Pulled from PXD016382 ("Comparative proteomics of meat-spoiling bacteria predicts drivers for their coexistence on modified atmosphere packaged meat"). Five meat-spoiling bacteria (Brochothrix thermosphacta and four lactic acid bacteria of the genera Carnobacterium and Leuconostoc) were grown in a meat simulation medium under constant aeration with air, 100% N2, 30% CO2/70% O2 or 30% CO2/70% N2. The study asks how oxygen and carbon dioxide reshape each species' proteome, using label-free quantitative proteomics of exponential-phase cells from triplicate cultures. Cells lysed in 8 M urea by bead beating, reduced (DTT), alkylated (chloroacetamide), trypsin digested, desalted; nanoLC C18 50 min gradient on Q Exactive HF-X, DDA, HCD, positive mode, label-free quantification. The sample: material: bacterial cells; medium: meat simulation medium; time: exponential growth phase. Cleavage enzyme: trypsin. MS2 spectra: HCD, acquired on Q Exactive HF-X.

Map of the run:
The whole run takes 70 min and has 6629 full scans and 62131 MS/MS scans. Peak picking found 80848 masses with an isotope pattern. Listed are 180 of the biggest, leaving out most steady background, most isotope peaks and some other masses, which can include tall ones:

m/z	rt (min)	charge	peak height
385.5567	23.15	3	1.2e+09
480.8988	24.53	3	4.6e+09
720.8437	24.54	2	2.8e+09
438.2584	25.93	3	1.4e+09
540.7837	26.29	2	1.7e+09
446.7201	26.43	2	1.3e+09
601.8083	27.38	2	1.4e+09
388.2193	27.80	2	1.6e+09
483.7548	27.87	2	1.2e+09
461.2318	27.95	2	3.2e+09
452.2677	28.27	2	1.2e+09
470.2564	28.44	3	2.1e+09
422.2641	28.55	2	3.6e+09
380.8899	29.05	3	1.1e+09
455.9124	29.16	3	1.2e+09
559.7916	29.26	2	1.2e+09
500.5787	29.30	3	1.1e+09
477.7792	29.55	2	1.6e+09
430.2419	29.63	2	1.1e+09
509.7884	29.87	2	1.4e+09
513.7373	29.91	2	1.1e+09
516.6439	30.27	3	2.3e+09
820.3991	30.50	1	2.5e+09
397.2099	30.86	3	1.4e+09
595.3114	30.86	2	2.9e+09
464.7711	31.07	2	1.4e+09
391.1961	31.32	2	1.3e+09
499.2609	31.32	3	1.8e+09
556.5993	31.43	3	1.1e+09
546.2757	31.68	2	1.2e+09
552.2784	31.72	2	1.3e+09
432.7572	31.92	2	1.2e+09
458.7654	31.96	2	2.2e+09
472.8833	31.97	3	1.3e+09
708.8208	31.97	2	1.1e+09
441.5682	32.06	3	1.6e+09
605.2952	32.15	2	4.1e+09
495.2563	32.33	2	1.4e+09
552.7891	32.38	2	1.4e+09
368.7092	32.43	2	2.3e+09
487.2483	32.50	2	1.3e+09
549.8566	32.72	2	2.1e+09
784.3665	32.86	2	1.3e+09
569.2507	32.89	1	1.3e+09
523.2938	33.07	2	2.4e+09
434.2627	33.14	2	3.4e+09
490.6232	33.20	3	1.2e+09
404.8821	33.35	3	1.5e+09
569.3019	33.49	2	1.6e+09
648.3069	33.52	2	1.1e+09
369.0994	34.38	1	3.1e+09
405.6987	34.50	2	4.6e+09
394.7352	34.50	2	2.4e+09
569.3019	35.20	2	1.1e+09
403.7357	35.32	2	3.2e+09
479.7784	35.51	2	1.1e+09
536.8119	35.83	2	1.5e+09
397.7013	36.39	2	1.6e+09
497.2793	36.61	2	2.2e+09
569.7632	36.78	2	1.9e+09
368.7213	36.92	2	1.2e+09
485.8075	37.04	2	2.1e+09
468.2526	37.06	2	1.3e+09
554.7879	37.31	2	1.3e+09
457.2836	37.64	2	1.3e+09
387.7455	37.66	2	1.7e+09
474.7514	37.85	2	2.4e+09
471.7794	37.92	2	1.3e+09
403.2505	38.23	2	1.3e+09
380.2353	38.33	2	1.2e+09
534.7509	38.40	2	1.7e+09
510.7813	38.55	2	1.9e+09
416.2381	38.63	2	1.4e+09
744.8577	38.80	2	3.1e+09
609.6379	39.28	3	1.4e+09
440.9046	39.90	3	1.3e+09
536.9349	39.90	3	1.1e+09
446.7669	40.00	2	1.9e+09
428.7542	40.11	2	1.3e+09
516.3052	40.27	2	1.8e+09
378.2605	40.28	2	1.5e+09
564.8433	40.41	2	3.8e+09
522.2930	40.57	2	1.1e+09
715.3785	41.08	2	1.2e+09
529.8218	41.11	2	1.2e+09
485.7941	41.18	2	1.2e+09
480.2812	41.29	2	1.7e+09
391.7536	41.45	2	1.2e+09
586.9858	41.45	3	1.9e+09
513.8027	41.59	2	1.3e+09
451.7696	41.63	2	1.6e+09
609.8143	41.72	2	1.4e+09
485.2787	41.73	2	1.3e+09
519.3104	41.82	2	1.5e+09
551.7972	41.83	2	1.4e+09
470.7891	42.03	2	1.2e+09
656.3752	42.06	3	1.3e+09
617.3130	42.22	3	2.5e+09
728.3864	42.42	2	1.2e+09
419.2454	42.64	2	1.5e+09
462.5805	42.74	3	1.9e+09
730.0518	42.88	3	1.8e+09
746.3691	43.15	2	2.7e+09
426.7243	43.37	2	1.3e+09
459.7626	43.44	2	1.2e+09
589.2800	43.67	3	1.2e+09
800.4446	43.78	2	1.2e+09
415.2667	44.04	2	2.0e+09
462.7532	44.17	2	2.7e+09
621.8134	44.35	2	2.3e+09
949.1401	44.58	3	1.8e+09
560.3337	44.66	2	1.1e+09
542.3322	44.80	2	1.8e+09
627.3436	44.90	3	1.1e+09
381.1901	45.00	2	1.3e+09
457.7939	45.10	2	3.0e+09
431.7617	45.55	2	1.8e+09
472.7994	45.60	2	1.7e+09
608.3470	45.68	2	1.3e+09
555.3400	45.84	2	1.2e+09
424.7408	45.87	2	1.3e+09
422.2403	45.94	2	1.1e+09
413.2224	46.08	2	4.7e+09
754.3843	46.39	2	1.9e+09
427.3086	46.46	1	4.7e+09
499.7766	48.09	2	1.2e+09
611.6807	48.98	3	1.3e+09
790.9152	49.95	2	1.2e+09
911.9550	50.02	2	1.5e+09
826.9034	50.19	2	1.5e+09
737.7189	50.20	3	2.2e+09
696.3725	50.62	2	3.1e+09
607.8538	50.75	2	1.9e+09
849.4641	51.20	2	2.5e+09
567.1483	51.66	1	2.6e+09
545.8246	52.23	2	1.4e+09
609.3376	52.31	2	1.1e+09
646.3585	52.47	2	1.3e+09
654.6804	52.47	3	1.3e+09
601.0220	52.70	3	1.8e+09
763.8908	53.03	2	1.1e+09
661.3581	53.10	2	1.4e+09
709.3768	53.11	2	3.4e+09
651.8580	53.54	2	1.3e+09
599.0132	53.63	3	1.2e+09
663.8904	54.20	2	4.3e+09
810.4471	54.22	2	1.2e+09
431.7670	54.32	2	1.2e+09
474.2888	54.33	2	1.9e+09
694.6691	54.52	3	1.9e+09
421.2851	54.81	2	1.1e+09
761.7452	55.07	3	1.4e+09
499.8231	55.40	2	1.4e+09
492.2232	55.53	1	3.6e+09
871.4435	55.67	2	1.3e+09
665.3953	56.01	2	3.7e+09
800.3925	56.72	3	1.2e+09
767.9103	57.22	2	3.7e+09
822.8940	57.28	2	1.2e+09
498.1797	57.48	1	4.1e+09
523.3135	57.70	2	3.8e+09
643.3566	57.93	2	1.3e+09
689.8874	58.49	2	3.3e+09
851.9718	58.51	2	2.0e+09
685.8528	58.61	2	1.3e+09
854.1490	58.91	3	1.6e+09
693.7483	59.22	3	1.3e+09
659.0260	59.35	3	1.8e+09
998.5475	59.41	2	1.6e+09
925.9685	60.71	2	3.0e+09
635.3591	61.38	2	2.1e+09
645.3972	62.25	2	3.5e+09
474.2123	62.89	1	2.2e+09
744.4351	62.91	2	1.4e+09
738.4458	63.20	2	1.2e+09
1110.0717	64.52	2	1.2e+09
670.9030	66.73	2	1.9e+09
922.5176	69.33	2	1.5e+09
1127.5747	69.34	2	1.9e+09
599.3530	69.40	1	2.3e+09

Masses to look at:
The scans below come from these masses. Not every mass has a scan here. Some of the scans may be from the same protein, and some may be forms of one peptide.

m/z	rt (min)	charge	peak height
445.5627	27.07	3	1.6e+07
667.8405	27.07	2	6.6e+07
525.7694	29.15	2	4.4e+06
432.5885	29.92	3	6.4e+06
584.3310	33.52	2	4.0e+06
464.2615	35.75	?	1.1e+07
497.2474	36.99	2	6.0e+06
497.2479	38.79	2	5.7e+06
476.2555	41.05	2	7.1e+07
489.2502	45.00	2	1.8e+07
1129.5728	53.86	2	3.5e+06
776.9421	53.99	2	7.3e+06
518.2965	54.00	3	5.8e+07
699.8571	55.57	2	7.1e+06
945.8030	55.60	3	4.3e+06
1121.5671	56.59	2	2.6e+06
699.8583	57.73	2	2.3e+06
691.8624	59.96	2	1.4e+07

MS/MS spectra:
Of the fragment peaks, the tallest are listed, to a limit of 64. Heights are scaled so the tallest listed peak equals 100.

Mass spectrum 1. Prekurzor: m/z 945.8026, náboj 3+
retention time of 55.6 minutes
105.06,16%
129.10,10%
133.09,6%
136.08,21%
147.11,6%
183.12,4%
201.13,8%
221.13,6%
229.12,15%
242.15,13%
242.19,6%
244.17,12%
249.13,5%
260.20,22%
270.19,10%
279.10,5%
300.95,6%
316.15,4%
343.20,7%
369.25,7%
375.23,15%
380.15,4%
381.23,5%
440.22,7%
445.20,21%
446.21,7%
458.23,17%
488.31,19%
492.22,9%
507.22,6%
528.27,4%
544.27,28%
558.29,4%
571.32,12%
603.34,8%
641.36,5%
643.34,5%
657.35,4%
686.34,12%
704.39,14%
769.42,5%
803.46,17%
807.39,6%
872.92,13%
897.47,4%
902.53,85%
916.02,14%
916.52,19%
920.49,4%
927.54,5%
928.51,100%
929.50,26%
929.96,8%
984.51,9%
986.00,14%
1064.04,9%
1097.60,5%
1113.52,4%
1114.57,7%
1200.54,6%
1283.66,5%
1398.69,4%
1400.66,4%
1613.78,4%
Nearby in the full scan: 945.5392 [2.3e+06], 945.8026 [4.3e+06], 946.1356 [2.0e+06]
Sequence: LDYDTTGVLIMTNDGELSQQLM[+15.9949]HPK
Confidence: very high
Lower-ranked matches: none close
Assigned peaks: 136.08 is Imm-Y | 458.23 is internal-ELSQ | 229.12 is b2 | 986.00 is y17(2+) | 872.92 is y15(2+) | 244.17 is y2 | 129.10 is y1-H2O | 270.19 is internal-GVL | 1064.04 is y19(2+) | 984.51 is y8 | 201.13 is a2 | 1114.57 is y20(2+) | 807.39 is y14(2+) | 507.22 is b4 | 147.11 is y1 | 1097.60 is y9 | 381.23 is y3 | 1283.66 is y11 | 641.36 is y5 | 769.42 is y6 | 380.15 is internal-YDT | 528.27 is y4 | 897.47 is y7 | 1398.69 is y12 | 1613.78 is y14

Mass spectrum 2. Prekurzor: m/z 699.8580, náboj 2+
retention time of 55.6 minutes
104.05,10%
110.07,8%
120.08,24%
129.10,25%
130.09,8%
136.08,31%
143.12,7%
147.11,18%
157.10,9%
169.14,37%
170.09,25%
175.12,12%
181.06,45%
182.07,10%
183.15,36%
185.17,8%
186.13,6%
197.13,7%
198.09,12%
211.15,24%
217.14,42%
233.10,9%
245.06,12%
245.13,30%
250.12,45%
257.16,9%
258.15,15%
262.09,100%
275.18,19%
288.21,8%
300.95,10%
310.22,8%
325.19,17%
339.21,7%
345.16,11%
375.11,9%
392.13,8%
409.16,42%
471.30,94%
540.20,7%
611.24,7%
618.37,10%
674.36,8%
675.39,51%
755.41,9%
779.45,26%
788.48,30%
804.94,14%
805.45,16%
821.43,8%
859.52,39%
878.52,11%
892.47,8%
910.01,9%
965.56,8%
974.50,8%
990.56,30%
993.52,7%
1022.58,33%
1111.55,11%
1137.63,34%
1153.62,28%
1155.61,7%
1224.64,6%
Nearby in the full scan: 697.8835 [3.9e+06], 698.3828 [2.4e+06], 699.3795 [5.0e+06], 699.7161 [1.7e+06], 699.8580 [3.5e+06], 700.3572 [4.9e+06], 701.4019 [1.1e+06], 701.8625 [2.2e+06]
Sequence: NM[+15.9949]FMALGFPVQK
Confidence: very high
Lower-ranked matches: none close
Assigned peaks: 262.09 is b2 | 471.30 is y4 | 675.39 is y6 | 409.16 is b3 | 859.52 is y8 | 169.14 is internal-PV-CO | 1137.63 is y10 | 990.56 is y9 | 788.48 is y7 | 129.10 is y1-H2O | 120.08 is Imm-F | 275.18 is y2 | 147.11 is y1 | 325.19 is internal-PVQ | 258.15 is y2-NH3 | 245.06 is b2-NH3 | 198.09 is b2-CH4SO | 345.16 is b3-CH4SO | 104.05 is Imm-M | 618.37 is y5 | 257.16 is y2-H2O | 392.13 is b3-NH3 | 130.09 is y1-NH3 | 611.24 is b5 | 197.13 is internal-PV | 540.20 is b4
Probably co-isolated: LMMGSVSQYIIR, charge 2, m/z 699.38; its peaks: 175.12 is y1 | 245.13 is b2 | 288.21 is y2 | 779.45 is y6 | 878.52 is y7 | 1022.58 is y9 | 1153.62 is y10

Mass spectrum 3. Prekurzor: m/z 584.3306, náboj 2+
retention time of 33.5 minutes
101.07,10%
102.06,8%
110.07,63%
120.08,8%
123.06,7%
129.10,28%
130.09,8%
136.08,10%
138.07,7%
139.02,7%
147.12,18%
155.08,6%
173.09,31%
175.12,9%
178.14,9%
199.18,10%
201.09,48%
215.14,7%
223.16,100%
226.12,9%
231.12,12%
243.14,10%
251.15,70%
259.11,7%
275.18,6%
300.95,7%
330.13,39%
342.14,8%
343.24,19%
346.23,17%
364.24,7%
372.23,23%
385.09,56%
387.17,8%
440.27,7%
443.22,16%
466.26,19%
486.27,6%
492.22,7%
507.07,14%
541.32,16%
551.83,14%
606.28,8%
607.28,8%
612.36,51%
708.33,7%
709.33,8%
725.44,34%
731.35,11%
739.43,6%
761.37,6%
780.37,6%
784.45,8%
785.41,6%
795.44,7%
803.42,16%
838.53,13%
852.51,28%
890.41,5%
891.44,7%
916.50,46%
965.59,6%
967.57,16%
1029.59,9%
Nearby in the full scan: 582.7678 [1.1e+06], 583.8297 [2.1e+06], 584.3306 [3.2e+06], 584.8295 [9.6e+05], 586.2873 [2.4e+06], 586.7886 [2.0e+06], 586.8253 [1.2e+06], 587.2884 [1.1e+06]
Sequence: AEELIATGHVK
Confidence: very high
Lower-ranked matches: none close
Assigned peaks: 110.07 is Imm-H | 612.36 is y6 | 201.09 is b2 | 330.13 is b3 | 725.44 is y7 | 173.09 is a2 | 129.10 is y1-H2O | 147.12 is y1 | 443.22 is b4 | 541.32 is y5 | 967.57 is y9 | 838.53 is y8 | 102.06 is Imm-E | 130.09 is y1-NH3 | 440.27 is y4 | 785.41 is b8

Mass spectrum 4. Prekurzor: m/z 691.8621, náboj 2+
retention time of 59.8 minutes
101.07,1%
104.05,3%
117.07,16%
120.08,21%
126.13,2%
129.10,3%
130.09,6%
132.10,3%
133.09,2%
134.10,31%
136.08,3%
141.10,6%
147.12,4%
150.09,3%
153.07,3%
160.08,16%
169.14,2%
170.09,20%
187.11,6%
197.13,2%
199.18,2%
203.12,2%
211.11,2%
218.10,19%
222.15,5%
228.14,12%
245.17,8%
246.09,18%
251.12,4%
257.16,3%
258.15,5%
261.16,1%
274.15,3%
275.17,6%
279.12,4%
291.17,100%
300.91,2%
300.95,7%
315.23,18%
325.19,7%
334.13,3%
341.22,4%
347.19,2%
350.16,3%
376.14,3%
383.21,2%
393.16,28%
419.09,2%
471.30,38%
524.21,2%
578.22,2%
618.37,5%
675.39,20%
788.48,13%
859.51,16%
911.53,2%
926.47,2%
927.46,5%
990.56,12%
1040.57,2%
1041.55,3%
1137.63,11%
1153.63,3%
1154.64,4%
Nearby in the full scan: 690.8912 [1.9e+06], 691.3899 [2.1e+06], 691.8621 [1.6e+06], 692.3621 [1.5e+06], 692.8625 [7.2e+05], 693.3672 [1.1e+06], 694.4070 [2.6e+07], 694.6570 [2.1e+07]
Relative to scan 2, this peptide measures about 15.99 Da lighter. The peaks in common include that scan's y2, y4, y5, y6, y7, y8, y9 and y10. Shifted by that mass: scan 2's b2 to 246.09, b3 to 393.16.
Sequence: NMFMALGFPVQK
Confidence: very high
Lower-ranked matches: none close
Assigned peaks: 471.30 is y4 | 393.16 is b3 | 120.08 is Imm-F | 675.39 is y6 | 218.10 is a2 | 246.09 is b2 | 859.51 is y8 | 788.48 is y7 | 990.56 is y9 | 228.14 is internal-VQ | 1137.63 is y10 | 325.19 is internal-PVQ | 130.09 is y1-NH3 | 275.17 is y2 | 258.15 is y2-NH3 | 618.37 is y5 | 279.12 is internal-MF | 251.12 is internal-MF-CO | 147.12 is y1 | 257.16 is y2-H2O | 104.05 is Imm-M | 129.10 is y1-H2O | 350.16 is internal-FMA | 376.14 is b3-NH3 | 169.14 is internal-PV-CO | 197.13 is internal-PV | 578.22 is b5-NH3 | 101.07 is Imm-Q

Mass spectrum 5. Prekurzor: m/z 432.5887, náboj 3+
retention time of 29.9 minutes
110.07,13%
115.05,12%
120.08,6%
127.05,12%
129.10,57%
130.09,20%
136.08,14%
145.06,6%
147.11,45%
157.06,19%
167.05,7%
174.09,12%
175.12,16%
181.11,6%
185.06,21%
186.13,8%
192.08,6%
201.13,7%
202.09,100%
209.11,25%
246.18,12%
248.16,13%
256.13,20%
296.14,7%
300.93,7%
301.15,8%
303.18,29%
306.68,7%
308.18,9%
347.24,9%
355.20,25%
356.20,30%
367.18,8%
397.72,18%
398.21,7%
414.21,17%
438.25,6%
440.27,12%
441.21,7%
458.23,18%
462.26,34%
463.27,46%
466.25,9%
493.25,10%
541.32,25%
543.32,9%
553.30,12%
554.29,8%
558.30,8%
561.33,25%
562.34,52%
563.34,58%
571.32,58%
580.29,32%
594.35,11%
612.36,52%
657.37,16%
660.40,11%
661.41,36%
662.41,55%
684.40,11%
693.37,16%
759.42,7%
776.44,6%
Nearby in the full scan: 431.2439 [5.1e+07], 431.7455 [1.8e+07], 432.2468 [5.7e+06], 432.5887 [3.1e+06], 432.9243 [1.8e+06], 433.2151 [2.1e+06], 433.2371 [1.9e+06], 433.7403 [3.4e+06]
Against scan 3, this peptide measures about 128.10 Da heavier. Recurring here: that scan's y1, y4, y5 and y6. Shifted by that mass: that scan's b3 to 458.23 (b4 here), b4 to 571.32 (b5 here).
Sequence: KAEELIATGHVK
Confidence: very high
Lower-ranked matches: none close
Assigned peaks: 571.32 is b5 | 129.10 is y1-H2O | 612.36 is y6 | 147.11 is y1 | 541.32 is y5 | 130.09 is y1-NH3 | 458.23 is b4 | 110.07 is Imm-H | 440.27 is y4 | 246.18 is y2 | 553.30 is b5-H2O | 684.40 is b6 | 594.35 is y6-H2O | 367.18 is internal-ATGH | 554.29 is b5-NH3 | 296.14 is internal-TGH | 306.68 is y6(2+) | 441.21 is b4-NH3
Probably co-isolated: SNVVDTVK, charge 2, m/z 431.24; its peaks: 202.09 is b2 | 301.15 is b3 | 347.24 is y3 | 462.26 is y4 | 561.33 is y5 | 660.40 is y6

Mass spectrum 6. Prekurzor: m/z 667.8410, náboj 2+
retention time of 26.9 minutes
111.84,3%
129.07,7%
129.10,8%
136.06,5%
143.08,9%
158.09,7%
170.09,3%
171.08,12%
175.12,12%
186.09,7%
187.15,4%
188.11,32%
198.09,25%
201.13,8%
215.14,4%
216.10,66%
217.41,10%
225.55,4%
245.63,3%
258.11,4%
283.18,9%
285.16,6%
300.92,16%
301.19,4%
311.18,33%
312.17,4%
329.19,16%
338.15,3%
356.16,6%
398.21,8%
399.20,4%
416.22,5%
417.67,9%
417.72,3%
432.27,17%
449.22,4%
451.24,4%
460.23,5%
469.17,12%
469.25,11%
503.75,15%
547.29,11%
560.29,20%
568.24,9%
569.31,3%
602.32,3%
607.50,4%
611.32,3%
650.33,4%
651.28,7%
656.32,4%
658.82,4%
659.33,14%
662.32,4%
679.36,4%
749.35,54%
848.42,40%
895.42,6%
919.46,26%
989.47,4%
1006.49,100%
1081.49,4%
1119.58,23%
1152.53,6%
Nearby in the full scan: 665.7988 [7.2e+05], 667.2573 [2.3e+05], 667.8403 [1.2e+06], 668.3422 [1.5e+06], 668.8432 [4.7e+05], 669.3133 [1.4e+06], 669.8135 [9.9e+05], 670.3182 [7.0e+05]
Sequence: NTISAVSDDKER
Confidence: very high
Lower-ranked matches: none close
Assigned peaks: 1006.49 is y9 | 216.10 is b2 | 749.35 is y6 | 848.42 is y7 | 311.18 is b3-H2O | 188.11 is a2 | 919.46 is y8 | 198.09 is b2-H2O | 1119.58 is y10 | 560.29 is y10(2+) | 432.27 is y3 | 329.19 is b3 | 503.75 is y9(2+) | 659.33 is precursor-NH3(2+) | 175.12 is y1 | 547.29 is y4 | 469.25 is b5-H2O | 201.13 is internal-IS | 398.21 is b4-H2O | 158.09 is y1-NH3 | 416.22 is b4 | 989.47 is y9-NH3 | 399.20 is b4-NH3 | 662.32 is y5 | 301.19 is a3 | 215.14 is internal-TI | 187.15 is internal-TI-CO | 569.31 is b6-NH3

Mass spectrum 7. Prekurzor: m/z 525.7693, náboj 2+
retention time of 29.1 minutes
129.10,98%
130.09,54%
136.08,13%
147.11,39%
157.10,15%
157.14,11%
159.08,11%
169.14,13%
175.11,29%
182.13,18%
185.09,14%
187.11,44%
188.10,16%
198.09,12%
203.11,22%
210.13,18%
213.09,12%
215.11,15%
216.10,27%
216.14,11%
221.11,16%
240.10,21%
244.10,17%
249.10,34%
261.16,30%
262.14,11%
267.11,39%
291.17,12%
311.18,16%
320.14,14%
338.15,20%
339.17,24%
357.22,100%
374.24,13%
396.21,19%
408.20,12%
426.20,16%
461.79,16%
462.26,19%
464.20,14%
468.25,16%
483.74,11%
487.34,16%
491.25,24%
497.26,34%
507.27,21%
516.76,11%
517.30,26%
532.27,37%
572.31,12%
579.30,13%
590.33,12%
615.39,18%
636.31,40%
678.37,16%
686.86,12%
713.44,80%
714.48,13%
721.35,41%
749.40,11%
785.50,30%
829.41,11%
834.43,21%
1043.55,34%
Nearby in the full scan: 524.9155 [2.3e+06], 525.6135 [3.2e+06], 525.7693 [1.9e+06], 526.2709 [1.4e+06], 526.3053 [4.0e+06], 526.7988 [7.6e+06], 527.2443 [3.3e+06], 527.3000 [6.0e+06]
Sequence: NTISAVSDDK selected as M+1
Confidence: very high
Lower-ranked matches: none close
Assigned peaks: 129.10 is y1-H2O | 130.09 is y1-NH3 | 721.35 is y7 | 147.11 is y1 | 216.10 is b2 | 834.43 is y8 | 188.10 is a2 | 311.18 is b3-H2O | 464.20 is y4 | 198.09 is b2-H2O | 262.14 is y2

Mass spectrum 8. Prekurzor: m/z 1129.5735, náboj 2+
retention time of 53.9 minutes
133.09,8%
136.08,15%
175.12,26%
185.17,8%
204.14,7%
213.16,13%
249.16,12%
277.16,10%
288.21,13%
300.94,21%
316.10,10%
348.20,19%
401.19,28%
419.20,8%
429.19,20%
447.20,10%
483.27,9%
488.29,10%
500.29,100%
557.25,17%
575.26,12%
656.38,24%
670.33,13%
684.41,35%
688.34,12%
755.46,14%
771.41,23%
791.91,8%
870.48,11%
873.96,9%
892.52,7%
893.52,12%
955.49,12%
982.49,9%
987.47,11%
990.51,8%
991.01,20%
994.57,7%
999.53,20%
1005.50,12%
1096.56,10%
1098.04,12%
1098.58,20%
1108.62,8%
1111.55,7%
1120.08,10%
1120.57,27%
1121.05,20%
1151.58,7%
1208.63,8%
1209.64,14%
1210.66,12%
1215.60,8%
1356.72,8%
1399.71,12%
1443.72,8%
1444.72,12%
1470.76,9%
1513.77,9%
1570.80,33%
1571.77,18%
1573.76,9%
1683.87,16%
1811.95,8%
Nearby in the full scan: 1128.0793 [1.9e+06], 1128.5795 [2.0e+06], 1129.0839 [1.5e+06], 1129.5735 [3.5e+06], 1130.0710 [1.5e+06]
Sequence: EM[+15.9949]GIQIGNSDVVEVDGVPIDR
Confidence: very high
Lower-ranked matches: none close
Assigned peaks: 500.29 is y4 | 1570.80 is y15 | 1120.57 is precursor-H2O(2+) | 175.12 is y1 | 656.38 is y6 | 771.41 is y7 | 429.19 is b4-H2O | 1098.58 is y10 | 1121.05 is precursor-NH3(2+) | 999.53 is y9 | 557.25 is b5-H2O | 1683.87 is y16 | 670.33 is b6-H2O | 688.34 is b6 | 1399.71 is y13 | 575.26 is b5 | 870.48 is y8 | 316.10 is b3-H2O | 447.20 is b4 | 982.49 is y9-NH3 | 483.27 is y4-NH3 | 1513.77 is y14 | 1811.95 is y17

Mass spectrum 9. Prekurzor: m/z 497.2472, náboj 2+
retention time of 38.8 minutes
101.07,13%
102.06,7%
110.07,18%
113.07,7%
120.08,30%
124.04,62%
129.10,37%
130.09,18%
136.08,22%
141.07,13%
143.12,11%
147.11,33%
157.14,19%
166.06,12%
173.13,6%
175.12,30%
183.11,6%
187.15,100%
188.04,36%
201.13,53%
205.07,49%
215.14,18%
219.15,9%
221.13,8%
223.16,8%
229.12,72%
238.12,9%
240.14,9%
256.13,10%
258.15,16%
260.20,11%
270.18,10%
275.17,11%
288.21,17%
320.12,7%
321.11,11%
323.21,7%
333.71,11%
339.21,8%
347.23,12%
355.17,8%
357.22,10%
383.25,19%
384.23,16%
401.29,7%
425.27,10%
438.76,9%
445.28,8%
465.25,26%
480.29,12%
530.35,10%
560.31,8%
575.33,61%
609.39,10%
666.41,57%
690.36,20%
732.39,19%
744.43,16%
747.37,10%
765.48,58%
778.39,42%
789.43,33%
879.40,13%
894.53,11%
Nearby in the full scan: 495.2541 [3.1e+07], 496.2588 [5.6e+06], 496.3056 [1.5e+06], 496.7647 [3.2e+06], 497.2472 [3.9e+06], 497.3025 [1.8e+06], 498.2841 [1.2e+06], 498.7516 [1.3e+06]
Sequence: GM[+15.9949]VDPMSIK
Confidence: very high
Lower-ranked matches: none close
Assigned peaks: 575.33 is y5 | 205.07 is b2 | 129.10 is y1-H2O | 147.11 is y1 | 789.43 is y7 | 465.25 is precursor-CH4SO(2+) | 690.36 is y6 | 130.09 is y1-NH3 | 141.07 is b2-CH4SO | 347.23 is y3 | 260.20 is y2 | 240.14 is b3-CH4SO | 355.17 is b4-CH4SO

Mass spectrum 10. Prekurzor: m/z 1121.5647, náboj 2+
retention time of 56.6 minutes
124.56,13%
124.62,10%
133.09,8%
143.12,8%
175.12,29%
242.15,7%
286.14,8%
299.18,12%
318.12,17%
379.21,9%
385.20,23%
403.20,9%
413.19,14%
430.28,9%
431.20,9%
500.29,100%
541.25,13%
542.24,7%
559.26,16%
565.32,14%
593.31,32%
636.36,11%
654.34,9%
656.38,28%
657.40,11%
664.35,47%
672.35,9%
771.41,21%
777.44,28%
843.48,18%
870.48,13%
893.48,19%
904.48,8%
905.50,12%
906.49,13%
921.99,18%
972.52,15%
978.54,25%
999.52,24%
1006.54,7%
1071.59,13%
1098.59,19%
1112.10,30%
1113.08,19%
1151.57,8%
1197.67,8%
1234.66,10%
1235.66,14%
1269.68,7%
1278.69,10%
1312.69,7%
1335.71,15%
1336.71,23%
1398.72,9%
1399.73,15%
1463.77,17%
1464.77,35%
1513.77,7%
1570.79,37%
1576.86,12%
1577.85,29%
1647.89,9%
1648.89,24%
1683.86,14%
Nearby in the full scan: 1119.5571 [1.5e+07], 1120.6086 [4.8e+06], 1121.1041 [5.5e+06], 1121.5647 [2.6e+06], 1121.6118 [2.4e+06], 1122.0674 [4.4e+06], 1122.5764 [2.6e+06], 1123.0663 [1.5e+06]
Relative to scan 8, the neutral mass is about 16.02 Da lighter. The peaks in common include scan 8's y7, y8, y9, y10, y13, y14, y15 and y16.
Sequence: EMGIQIGNSDVVEVDGVPIDR
Confidence: high
Lower-ranked matches: none close
Assigned peaks: 500.29 is y4 | 1570.79 is y15 | 175.12 is y1 | 656.38 is y6 | 999.52 is y9 | 771.41 is y7 | 1098.59 is y10 | 318.12 is b3 | 559.26 is b5 | 1399.73 is y13 | 1683.86 is y16 | 413.19 is b4-H2O | 870.48 is y8 | 541.25 is b5-H2O | 299.18 is internal-GIQ | 431.20 is b4 | 403.20 is a4 | 654.34 is b6-H2O | 672.35 is b6 | 1197.67 is y11 | 1312.69 is y12 | 1513.77 is y14 | 542.24 is b5-NH3
Probably co-isolated: IGDIGHAIQTYVEGENLGVVR, charge 2, m/z 1120.60; its peaks: 286.14 is b3 | 430.28 is y4 | 593.31 is b6 | 664.35 is b7 | 777.44 is b8 | 843.48 is y8 | 905.50 is b9 | 972.52 is y9 | 1006.54 is b10 | 1071.59 is y10 | 1234.66 is y11 | 1335.71 is y12 | 1463.77 is y13 | 1576.86 is y14 | 1647.89 is y15

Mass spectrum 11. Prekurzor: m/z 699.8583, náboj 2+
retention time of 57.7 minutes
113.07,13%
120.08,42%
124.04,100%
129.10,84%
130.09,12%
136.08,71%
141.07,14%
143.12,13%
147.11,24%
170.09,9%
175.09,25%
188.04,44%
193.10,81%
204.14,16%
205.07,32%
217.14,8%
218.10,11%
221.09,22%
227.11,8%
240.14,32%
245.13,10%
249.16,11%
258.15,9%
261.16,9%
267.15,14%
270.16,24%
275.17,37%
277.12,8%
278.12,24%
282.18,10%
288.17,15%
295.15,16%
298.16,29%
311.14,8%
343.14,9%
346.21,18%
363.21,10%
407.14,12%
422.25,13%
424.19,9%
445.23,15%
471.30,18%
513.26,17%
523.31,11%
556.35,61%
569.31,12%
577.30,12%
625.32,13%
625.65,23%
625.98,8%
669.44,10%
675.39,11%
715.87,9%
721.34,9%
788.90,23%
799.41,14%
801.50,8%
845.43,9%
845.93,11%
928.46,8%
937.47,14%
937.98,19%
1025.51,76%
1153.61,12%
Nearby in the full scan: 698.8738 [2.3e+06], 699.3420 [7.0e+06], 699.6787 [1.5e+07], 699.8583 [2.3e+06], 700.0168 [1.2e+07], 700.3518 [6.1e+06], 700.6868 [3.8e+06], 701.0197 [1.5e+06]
Same precursor as scan 2, but 2 min later. A modification may sit on another residue here, which would move the fragments between the two sites. Recurring here: that scan's y1, y2, y4 and y6.
Sequence: NMFM[+15.9949]ALGFPVQK
Confidence: high
Lower-ranked matches: none close
Assigned peaks: 129.10 is y1-H2O | 120.08 is Imm-F | 275.17 is y2 | 147.11 is y1 | 471.30 is y4 | 577.30 is y10(2+) | 1153.61 is y10 | 130.09 is y1-NH3 | 675.39 is y6 | 218.10 is a2 | 258.15 is y2-NH3
Probably co-isolated: GM[+15.9949]WLFYEKPETEFFGAK, charge 3, m/z 699.34; its peaks: 205.07 is b2 | 422.25 is y4 | 569.31 is y5 | 799.41 is y7 | 928.46 is y8 | 1025.51 is y9

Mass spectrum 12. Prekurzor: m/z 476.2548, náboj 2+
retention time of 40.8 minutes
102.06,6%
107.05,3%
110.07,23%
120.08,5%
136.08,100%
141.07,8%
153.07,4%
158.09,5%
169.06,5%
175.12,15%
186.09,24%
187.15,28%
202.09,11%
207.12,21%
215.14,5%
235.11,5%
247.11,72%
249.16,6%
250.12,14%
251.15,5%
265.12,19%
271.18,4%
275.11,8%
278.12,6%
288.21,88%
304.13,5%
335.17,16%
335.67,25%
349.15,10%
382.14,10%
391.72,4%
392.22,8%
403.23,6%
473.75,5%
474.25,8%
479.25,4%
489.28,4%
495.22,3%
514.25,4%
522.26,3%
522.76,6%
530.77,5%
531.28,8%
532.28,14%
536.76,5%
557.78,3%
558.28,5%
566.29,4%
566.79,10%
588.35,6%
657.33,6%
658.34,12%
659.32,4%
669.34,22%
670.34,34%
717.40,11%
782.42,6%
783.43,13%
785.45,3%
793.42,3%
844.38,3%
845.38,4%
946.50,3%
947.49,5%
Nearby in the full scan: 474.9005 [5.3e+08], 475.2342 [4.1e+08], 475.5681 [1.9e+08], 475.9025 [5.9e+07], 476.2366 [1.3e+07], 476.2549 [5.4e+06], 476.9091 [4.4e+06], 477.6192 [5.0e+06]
Sequence: SFEVNSLR
Confidence: moderate
Lower-ranked matches: none close
Assigned peaks: 288.21 is y2 | 207.12 is a2 | 175.12 is y1 | 717.40 is y6 | 102.06 is Imm-E | 588.35 is y5 | 235.11 is b2 | 120.08 is Imm-F | 158.09 is y1-NH3 | 489.28 is y4 | 271.18 is y2-NH3
Probably co-isolated: EYANYLHEDLR, charge 3, m/z 474.90; its peaks: 403.23 is y3 | 532.28 is y4 | 669.34 is y5 | 782.42 is y6

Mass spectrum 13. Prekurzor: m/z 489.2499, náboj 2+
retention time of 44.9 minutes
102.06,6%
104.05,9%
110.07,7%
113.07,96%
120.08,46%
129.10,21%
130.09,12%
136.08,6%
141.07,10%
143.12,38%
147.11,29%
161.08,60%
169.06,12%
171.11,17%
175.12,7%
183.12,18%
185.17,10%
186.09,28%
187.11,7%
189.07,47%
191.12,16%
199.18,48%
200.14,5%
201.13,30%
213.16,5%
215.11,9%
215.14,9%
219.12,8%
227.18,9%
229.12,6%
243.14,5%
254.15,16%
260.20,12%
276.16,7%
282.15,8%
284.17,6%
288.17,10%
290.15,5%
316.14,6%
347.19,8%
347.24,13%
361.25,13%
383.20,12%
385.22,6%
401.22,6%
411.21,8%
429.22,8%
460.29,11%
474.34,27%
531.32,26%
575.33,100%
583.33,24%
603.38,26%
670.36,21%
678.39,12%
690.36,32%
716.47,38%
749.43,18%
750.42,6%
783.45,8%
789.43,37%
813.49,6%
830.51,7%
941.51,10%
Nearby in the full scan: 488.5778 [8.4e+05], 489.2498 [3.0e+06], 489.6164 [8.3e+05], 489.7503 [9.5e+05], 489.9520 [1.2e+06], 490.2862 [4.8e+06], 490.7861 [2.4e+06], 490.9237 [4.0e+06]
Compared with scan 9, this peptide measures about 15.99 Da lighter. Shared peaks include that scan's y1, y2, y3, y5, y6 and y7. Shifted by that mass: that scan's b2 to 189.07.
Sequence: GMVDPMSIK
Confidence: very high
Lower-ranked matches: none close
Assigned peaks: 575.33 is y5 | 161.08 is a2 | 189.07 is b2 | 789.43 is y7 | 690.36 is y6 | 147.11 is y1 | 129.10 is y1-H2O | 347.24 is y3 | 260.20 is y2 | 130.09 is y1-NH3 | 288.17 is y5(2+) | 104.05 is Imm-M | 316.14 is internal-PMS

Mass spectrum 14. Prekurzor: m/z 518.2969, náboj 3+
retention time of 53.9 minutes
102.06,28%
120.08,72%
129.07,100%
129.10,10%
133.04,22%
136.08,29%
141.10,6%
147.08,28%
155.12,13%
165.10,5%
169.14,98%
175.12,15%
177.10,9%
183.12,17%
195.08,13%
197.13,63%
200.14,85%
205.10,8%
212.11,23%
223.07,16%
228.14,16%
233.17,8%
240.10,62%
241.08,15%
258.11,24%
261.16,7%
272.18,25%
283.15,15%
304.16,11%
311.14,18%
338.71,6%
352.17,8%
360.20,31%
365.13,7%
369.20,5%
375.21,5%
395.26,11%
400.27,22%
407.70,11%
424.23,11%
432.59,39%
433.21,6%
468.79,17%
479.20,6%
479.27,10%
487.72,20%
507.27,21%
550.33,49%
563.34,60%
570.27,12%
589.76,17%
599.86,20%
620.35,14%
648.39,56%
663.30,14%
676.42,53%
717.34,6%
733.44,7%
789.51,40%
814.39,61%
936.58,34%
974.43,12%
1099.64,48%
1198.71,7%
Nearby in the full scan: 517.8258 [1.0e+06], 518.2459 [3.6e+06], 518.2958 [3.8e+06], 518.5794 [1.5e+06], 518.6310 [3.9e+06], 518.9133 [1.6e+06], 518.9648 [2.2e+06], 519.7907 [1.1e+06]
Sequence: EQPVYFLLYKPR
Confidence: very high
Lower-ranked matches: none close
Assigned peaks: 169.14 is internal-PV-CO | 120.08 is Imm-F | 197.13 is internal-PV | 240.10 is b2-H2O | 563.34 is y4 | 648.39 is y10(2+) | 676.42 is y5 | 550.33 is y8(2+) | 1099.64 is y8 | 789.51 is y6 | 432.59 is y10(3+) | 936.58 is y7 | 360.20 is internal-PVY | 136.08 is Imm-Y | 102.06 is a1 | 272.18 is y2 | 258.11 is b2 | 400.27 is y3 | 507.27 is internal-PVYF | 599.86 is y9(2+) | 311.14 is internal-YF | 468.79 is y7(2+) | 241.08 is b2-NH3 | 283.15 is internal-YF-CO | 175.12 is y1 | 620.35 is internal-PVYFL | 395.26 is y6(2+) | 424.23 is internal-YFL | 233.17 is internal-FL-CO | 1198.71 is y9 | 261.16 is internal-FL | 733.44 is internal-PVYFLL | 338.71 is y5(2+)
Probably co-isolated: NLFGFC[+57.0215]PFHEER, charge 3, m/z 518.25; its peaks: 228.14 is b2 | 304.16 is y2 | 375.21 is b3 | 433.21 is y3 | 570.27 is y4 | 717.34 is y5 | 814.39 is y6 | 974.43 is y7

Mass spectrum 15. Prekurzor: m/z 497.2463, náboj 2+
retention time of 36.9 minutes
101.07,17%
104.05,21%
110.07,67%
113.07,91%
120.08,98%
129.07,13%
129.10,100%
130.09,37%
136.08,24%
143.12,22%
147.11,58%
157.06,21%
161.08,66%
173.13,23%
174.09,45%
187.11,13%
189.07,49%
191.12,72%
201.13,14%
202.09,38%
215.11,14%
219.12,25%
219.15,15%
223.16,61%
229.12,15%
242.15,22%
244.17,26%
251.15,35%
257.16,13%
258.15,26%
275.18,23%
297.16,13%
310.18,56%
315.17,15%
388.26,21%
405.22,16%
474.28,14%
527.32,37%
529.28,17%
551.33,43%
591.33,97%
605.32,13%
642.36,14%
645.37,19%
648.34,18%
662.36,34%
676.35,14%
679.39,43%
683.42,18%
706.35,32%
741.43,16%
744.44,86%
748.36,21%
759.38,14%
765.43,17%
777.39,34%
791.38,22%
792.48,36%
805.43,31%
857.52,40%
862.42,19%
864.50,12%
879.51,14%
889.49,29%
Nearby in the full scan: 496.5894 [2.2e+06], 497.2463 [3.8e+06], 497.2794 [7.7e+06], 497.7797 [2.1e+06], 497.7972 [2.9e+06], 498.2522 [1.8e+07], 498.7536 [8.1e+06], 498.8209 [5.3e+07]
Against scan 13, the neutral mass is about 15.99 Da heavier. Recurring here: scan 13's b2 and y1. Moved by the same mass: scan 13's y5 to 591.33, y6 to 706.35, y7 to 805.43.
Sequence: GMVDPM[+15.9949]SIK
Confidence: very high
Lower-ranked matches: none close
Assigned peaks: 129.10 is y1-H2O | 591.33 is y5 | 161.08 is a2 | 147.11 is y1 | 189.07 is b2 | 130.09 is y1-NH3 | 527.32 is y5-CH4SO | 706.35 is y6 | 805.43 is y7 | 104.05 is Imm-M | 741.43 is y7-CH4SO | 642.36 is y6-CH4SO
Probably co-isolated: NSLQYLQK, charge 2, m/z 497.28; its peaks: 202.09 is b2 | 275.18 is y2 | 315.17 is b3 | 388.26 is y3 | 551.33 is y4 | 679.39 is y5 | 879.51 is y7

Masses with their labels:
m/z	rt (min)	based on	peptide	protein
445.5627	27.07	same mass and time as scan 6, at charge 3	NTISAVSDDKER	Pseudouridine synthase (A0AAW9KBC3)
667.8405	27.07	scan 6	NTISAVSDDKER	Pseudouridine synthase (A0AAW9KBC3)
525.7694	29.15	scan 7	NTISAVSDDK selected as M+1	Pseudouridine synthase (A0AAW9KBC3)
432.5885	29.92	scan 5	KAEELIATGHVK	Pseudouridine synthase (A0AAW9KBC3)
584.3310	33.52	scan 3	AEELIATGHVK	Pseudouridine synthase (A0AAW9KBC3)
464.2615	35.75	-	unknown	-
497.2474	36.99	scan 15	GMVDPM[+15.9949]SIK	Pseudouridine synthase (A0AAW9KBC3)
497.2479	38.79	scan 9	GM[+15.9949]VDPMSIK	Pseudouridine synthase (A0AAW9KBC3)
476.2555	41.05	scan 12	SFEVNSLR (uncertain)	Pseudouridine synthase (A0AAW9KBC3), if the peptide is right
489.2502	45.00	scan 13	GMVDPMSIK	Pseudouridine synthase (A0AAW9KBC3)
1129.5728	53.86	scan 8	EM[+15.9949]GIQIGNSDVVEVDGVPIDR	Pseudouridine synthase (A0AAW9KBC3)
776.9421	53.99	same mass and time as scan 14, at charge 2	EQPVYFLLYKPR	Pseudouridine synthase (A0AAW9KBC3)
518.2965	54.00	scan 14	EQPVYFLLYKPR	Pseudouridine synthase (A0AAW9KBC3)
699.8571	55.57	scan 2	NM[+15.9949]FMALGFPVQK	Pseudouridine synthase (A0AAW9KBC3)
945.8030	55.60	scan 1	LDYDTTGVLIMTNDGELSQQLM[+15.9949]HPK	Pseudouridine synthase (A0AAW9KBC3)
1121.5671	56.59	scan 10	EMGIQIGNSDVVEVDGVPIDR	Pseudouridine synthase (A0AAW9KBC3)
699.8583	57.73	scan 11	NMFM[+15.9949]ALGFPVQK	Pseudouridine synthase (A0AAW9KBC3)
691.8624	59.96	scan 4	NMFMALGFPVQK	Pseudouridine synthase (A0AAW9KBC3)

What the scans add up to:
- Scans 1, 2, 3, 4, 5, 6, 7, 8, 9, 10, 11, 13, 14 and 15: 9 peptides of Pseudouridine synthase (RAK27_17460, A0AAW9KBC3). These scans cover residues 18-29, 37-81, 101-125, 138-146 and 192-203 of its 247 residues. Scan 12 may belong here too.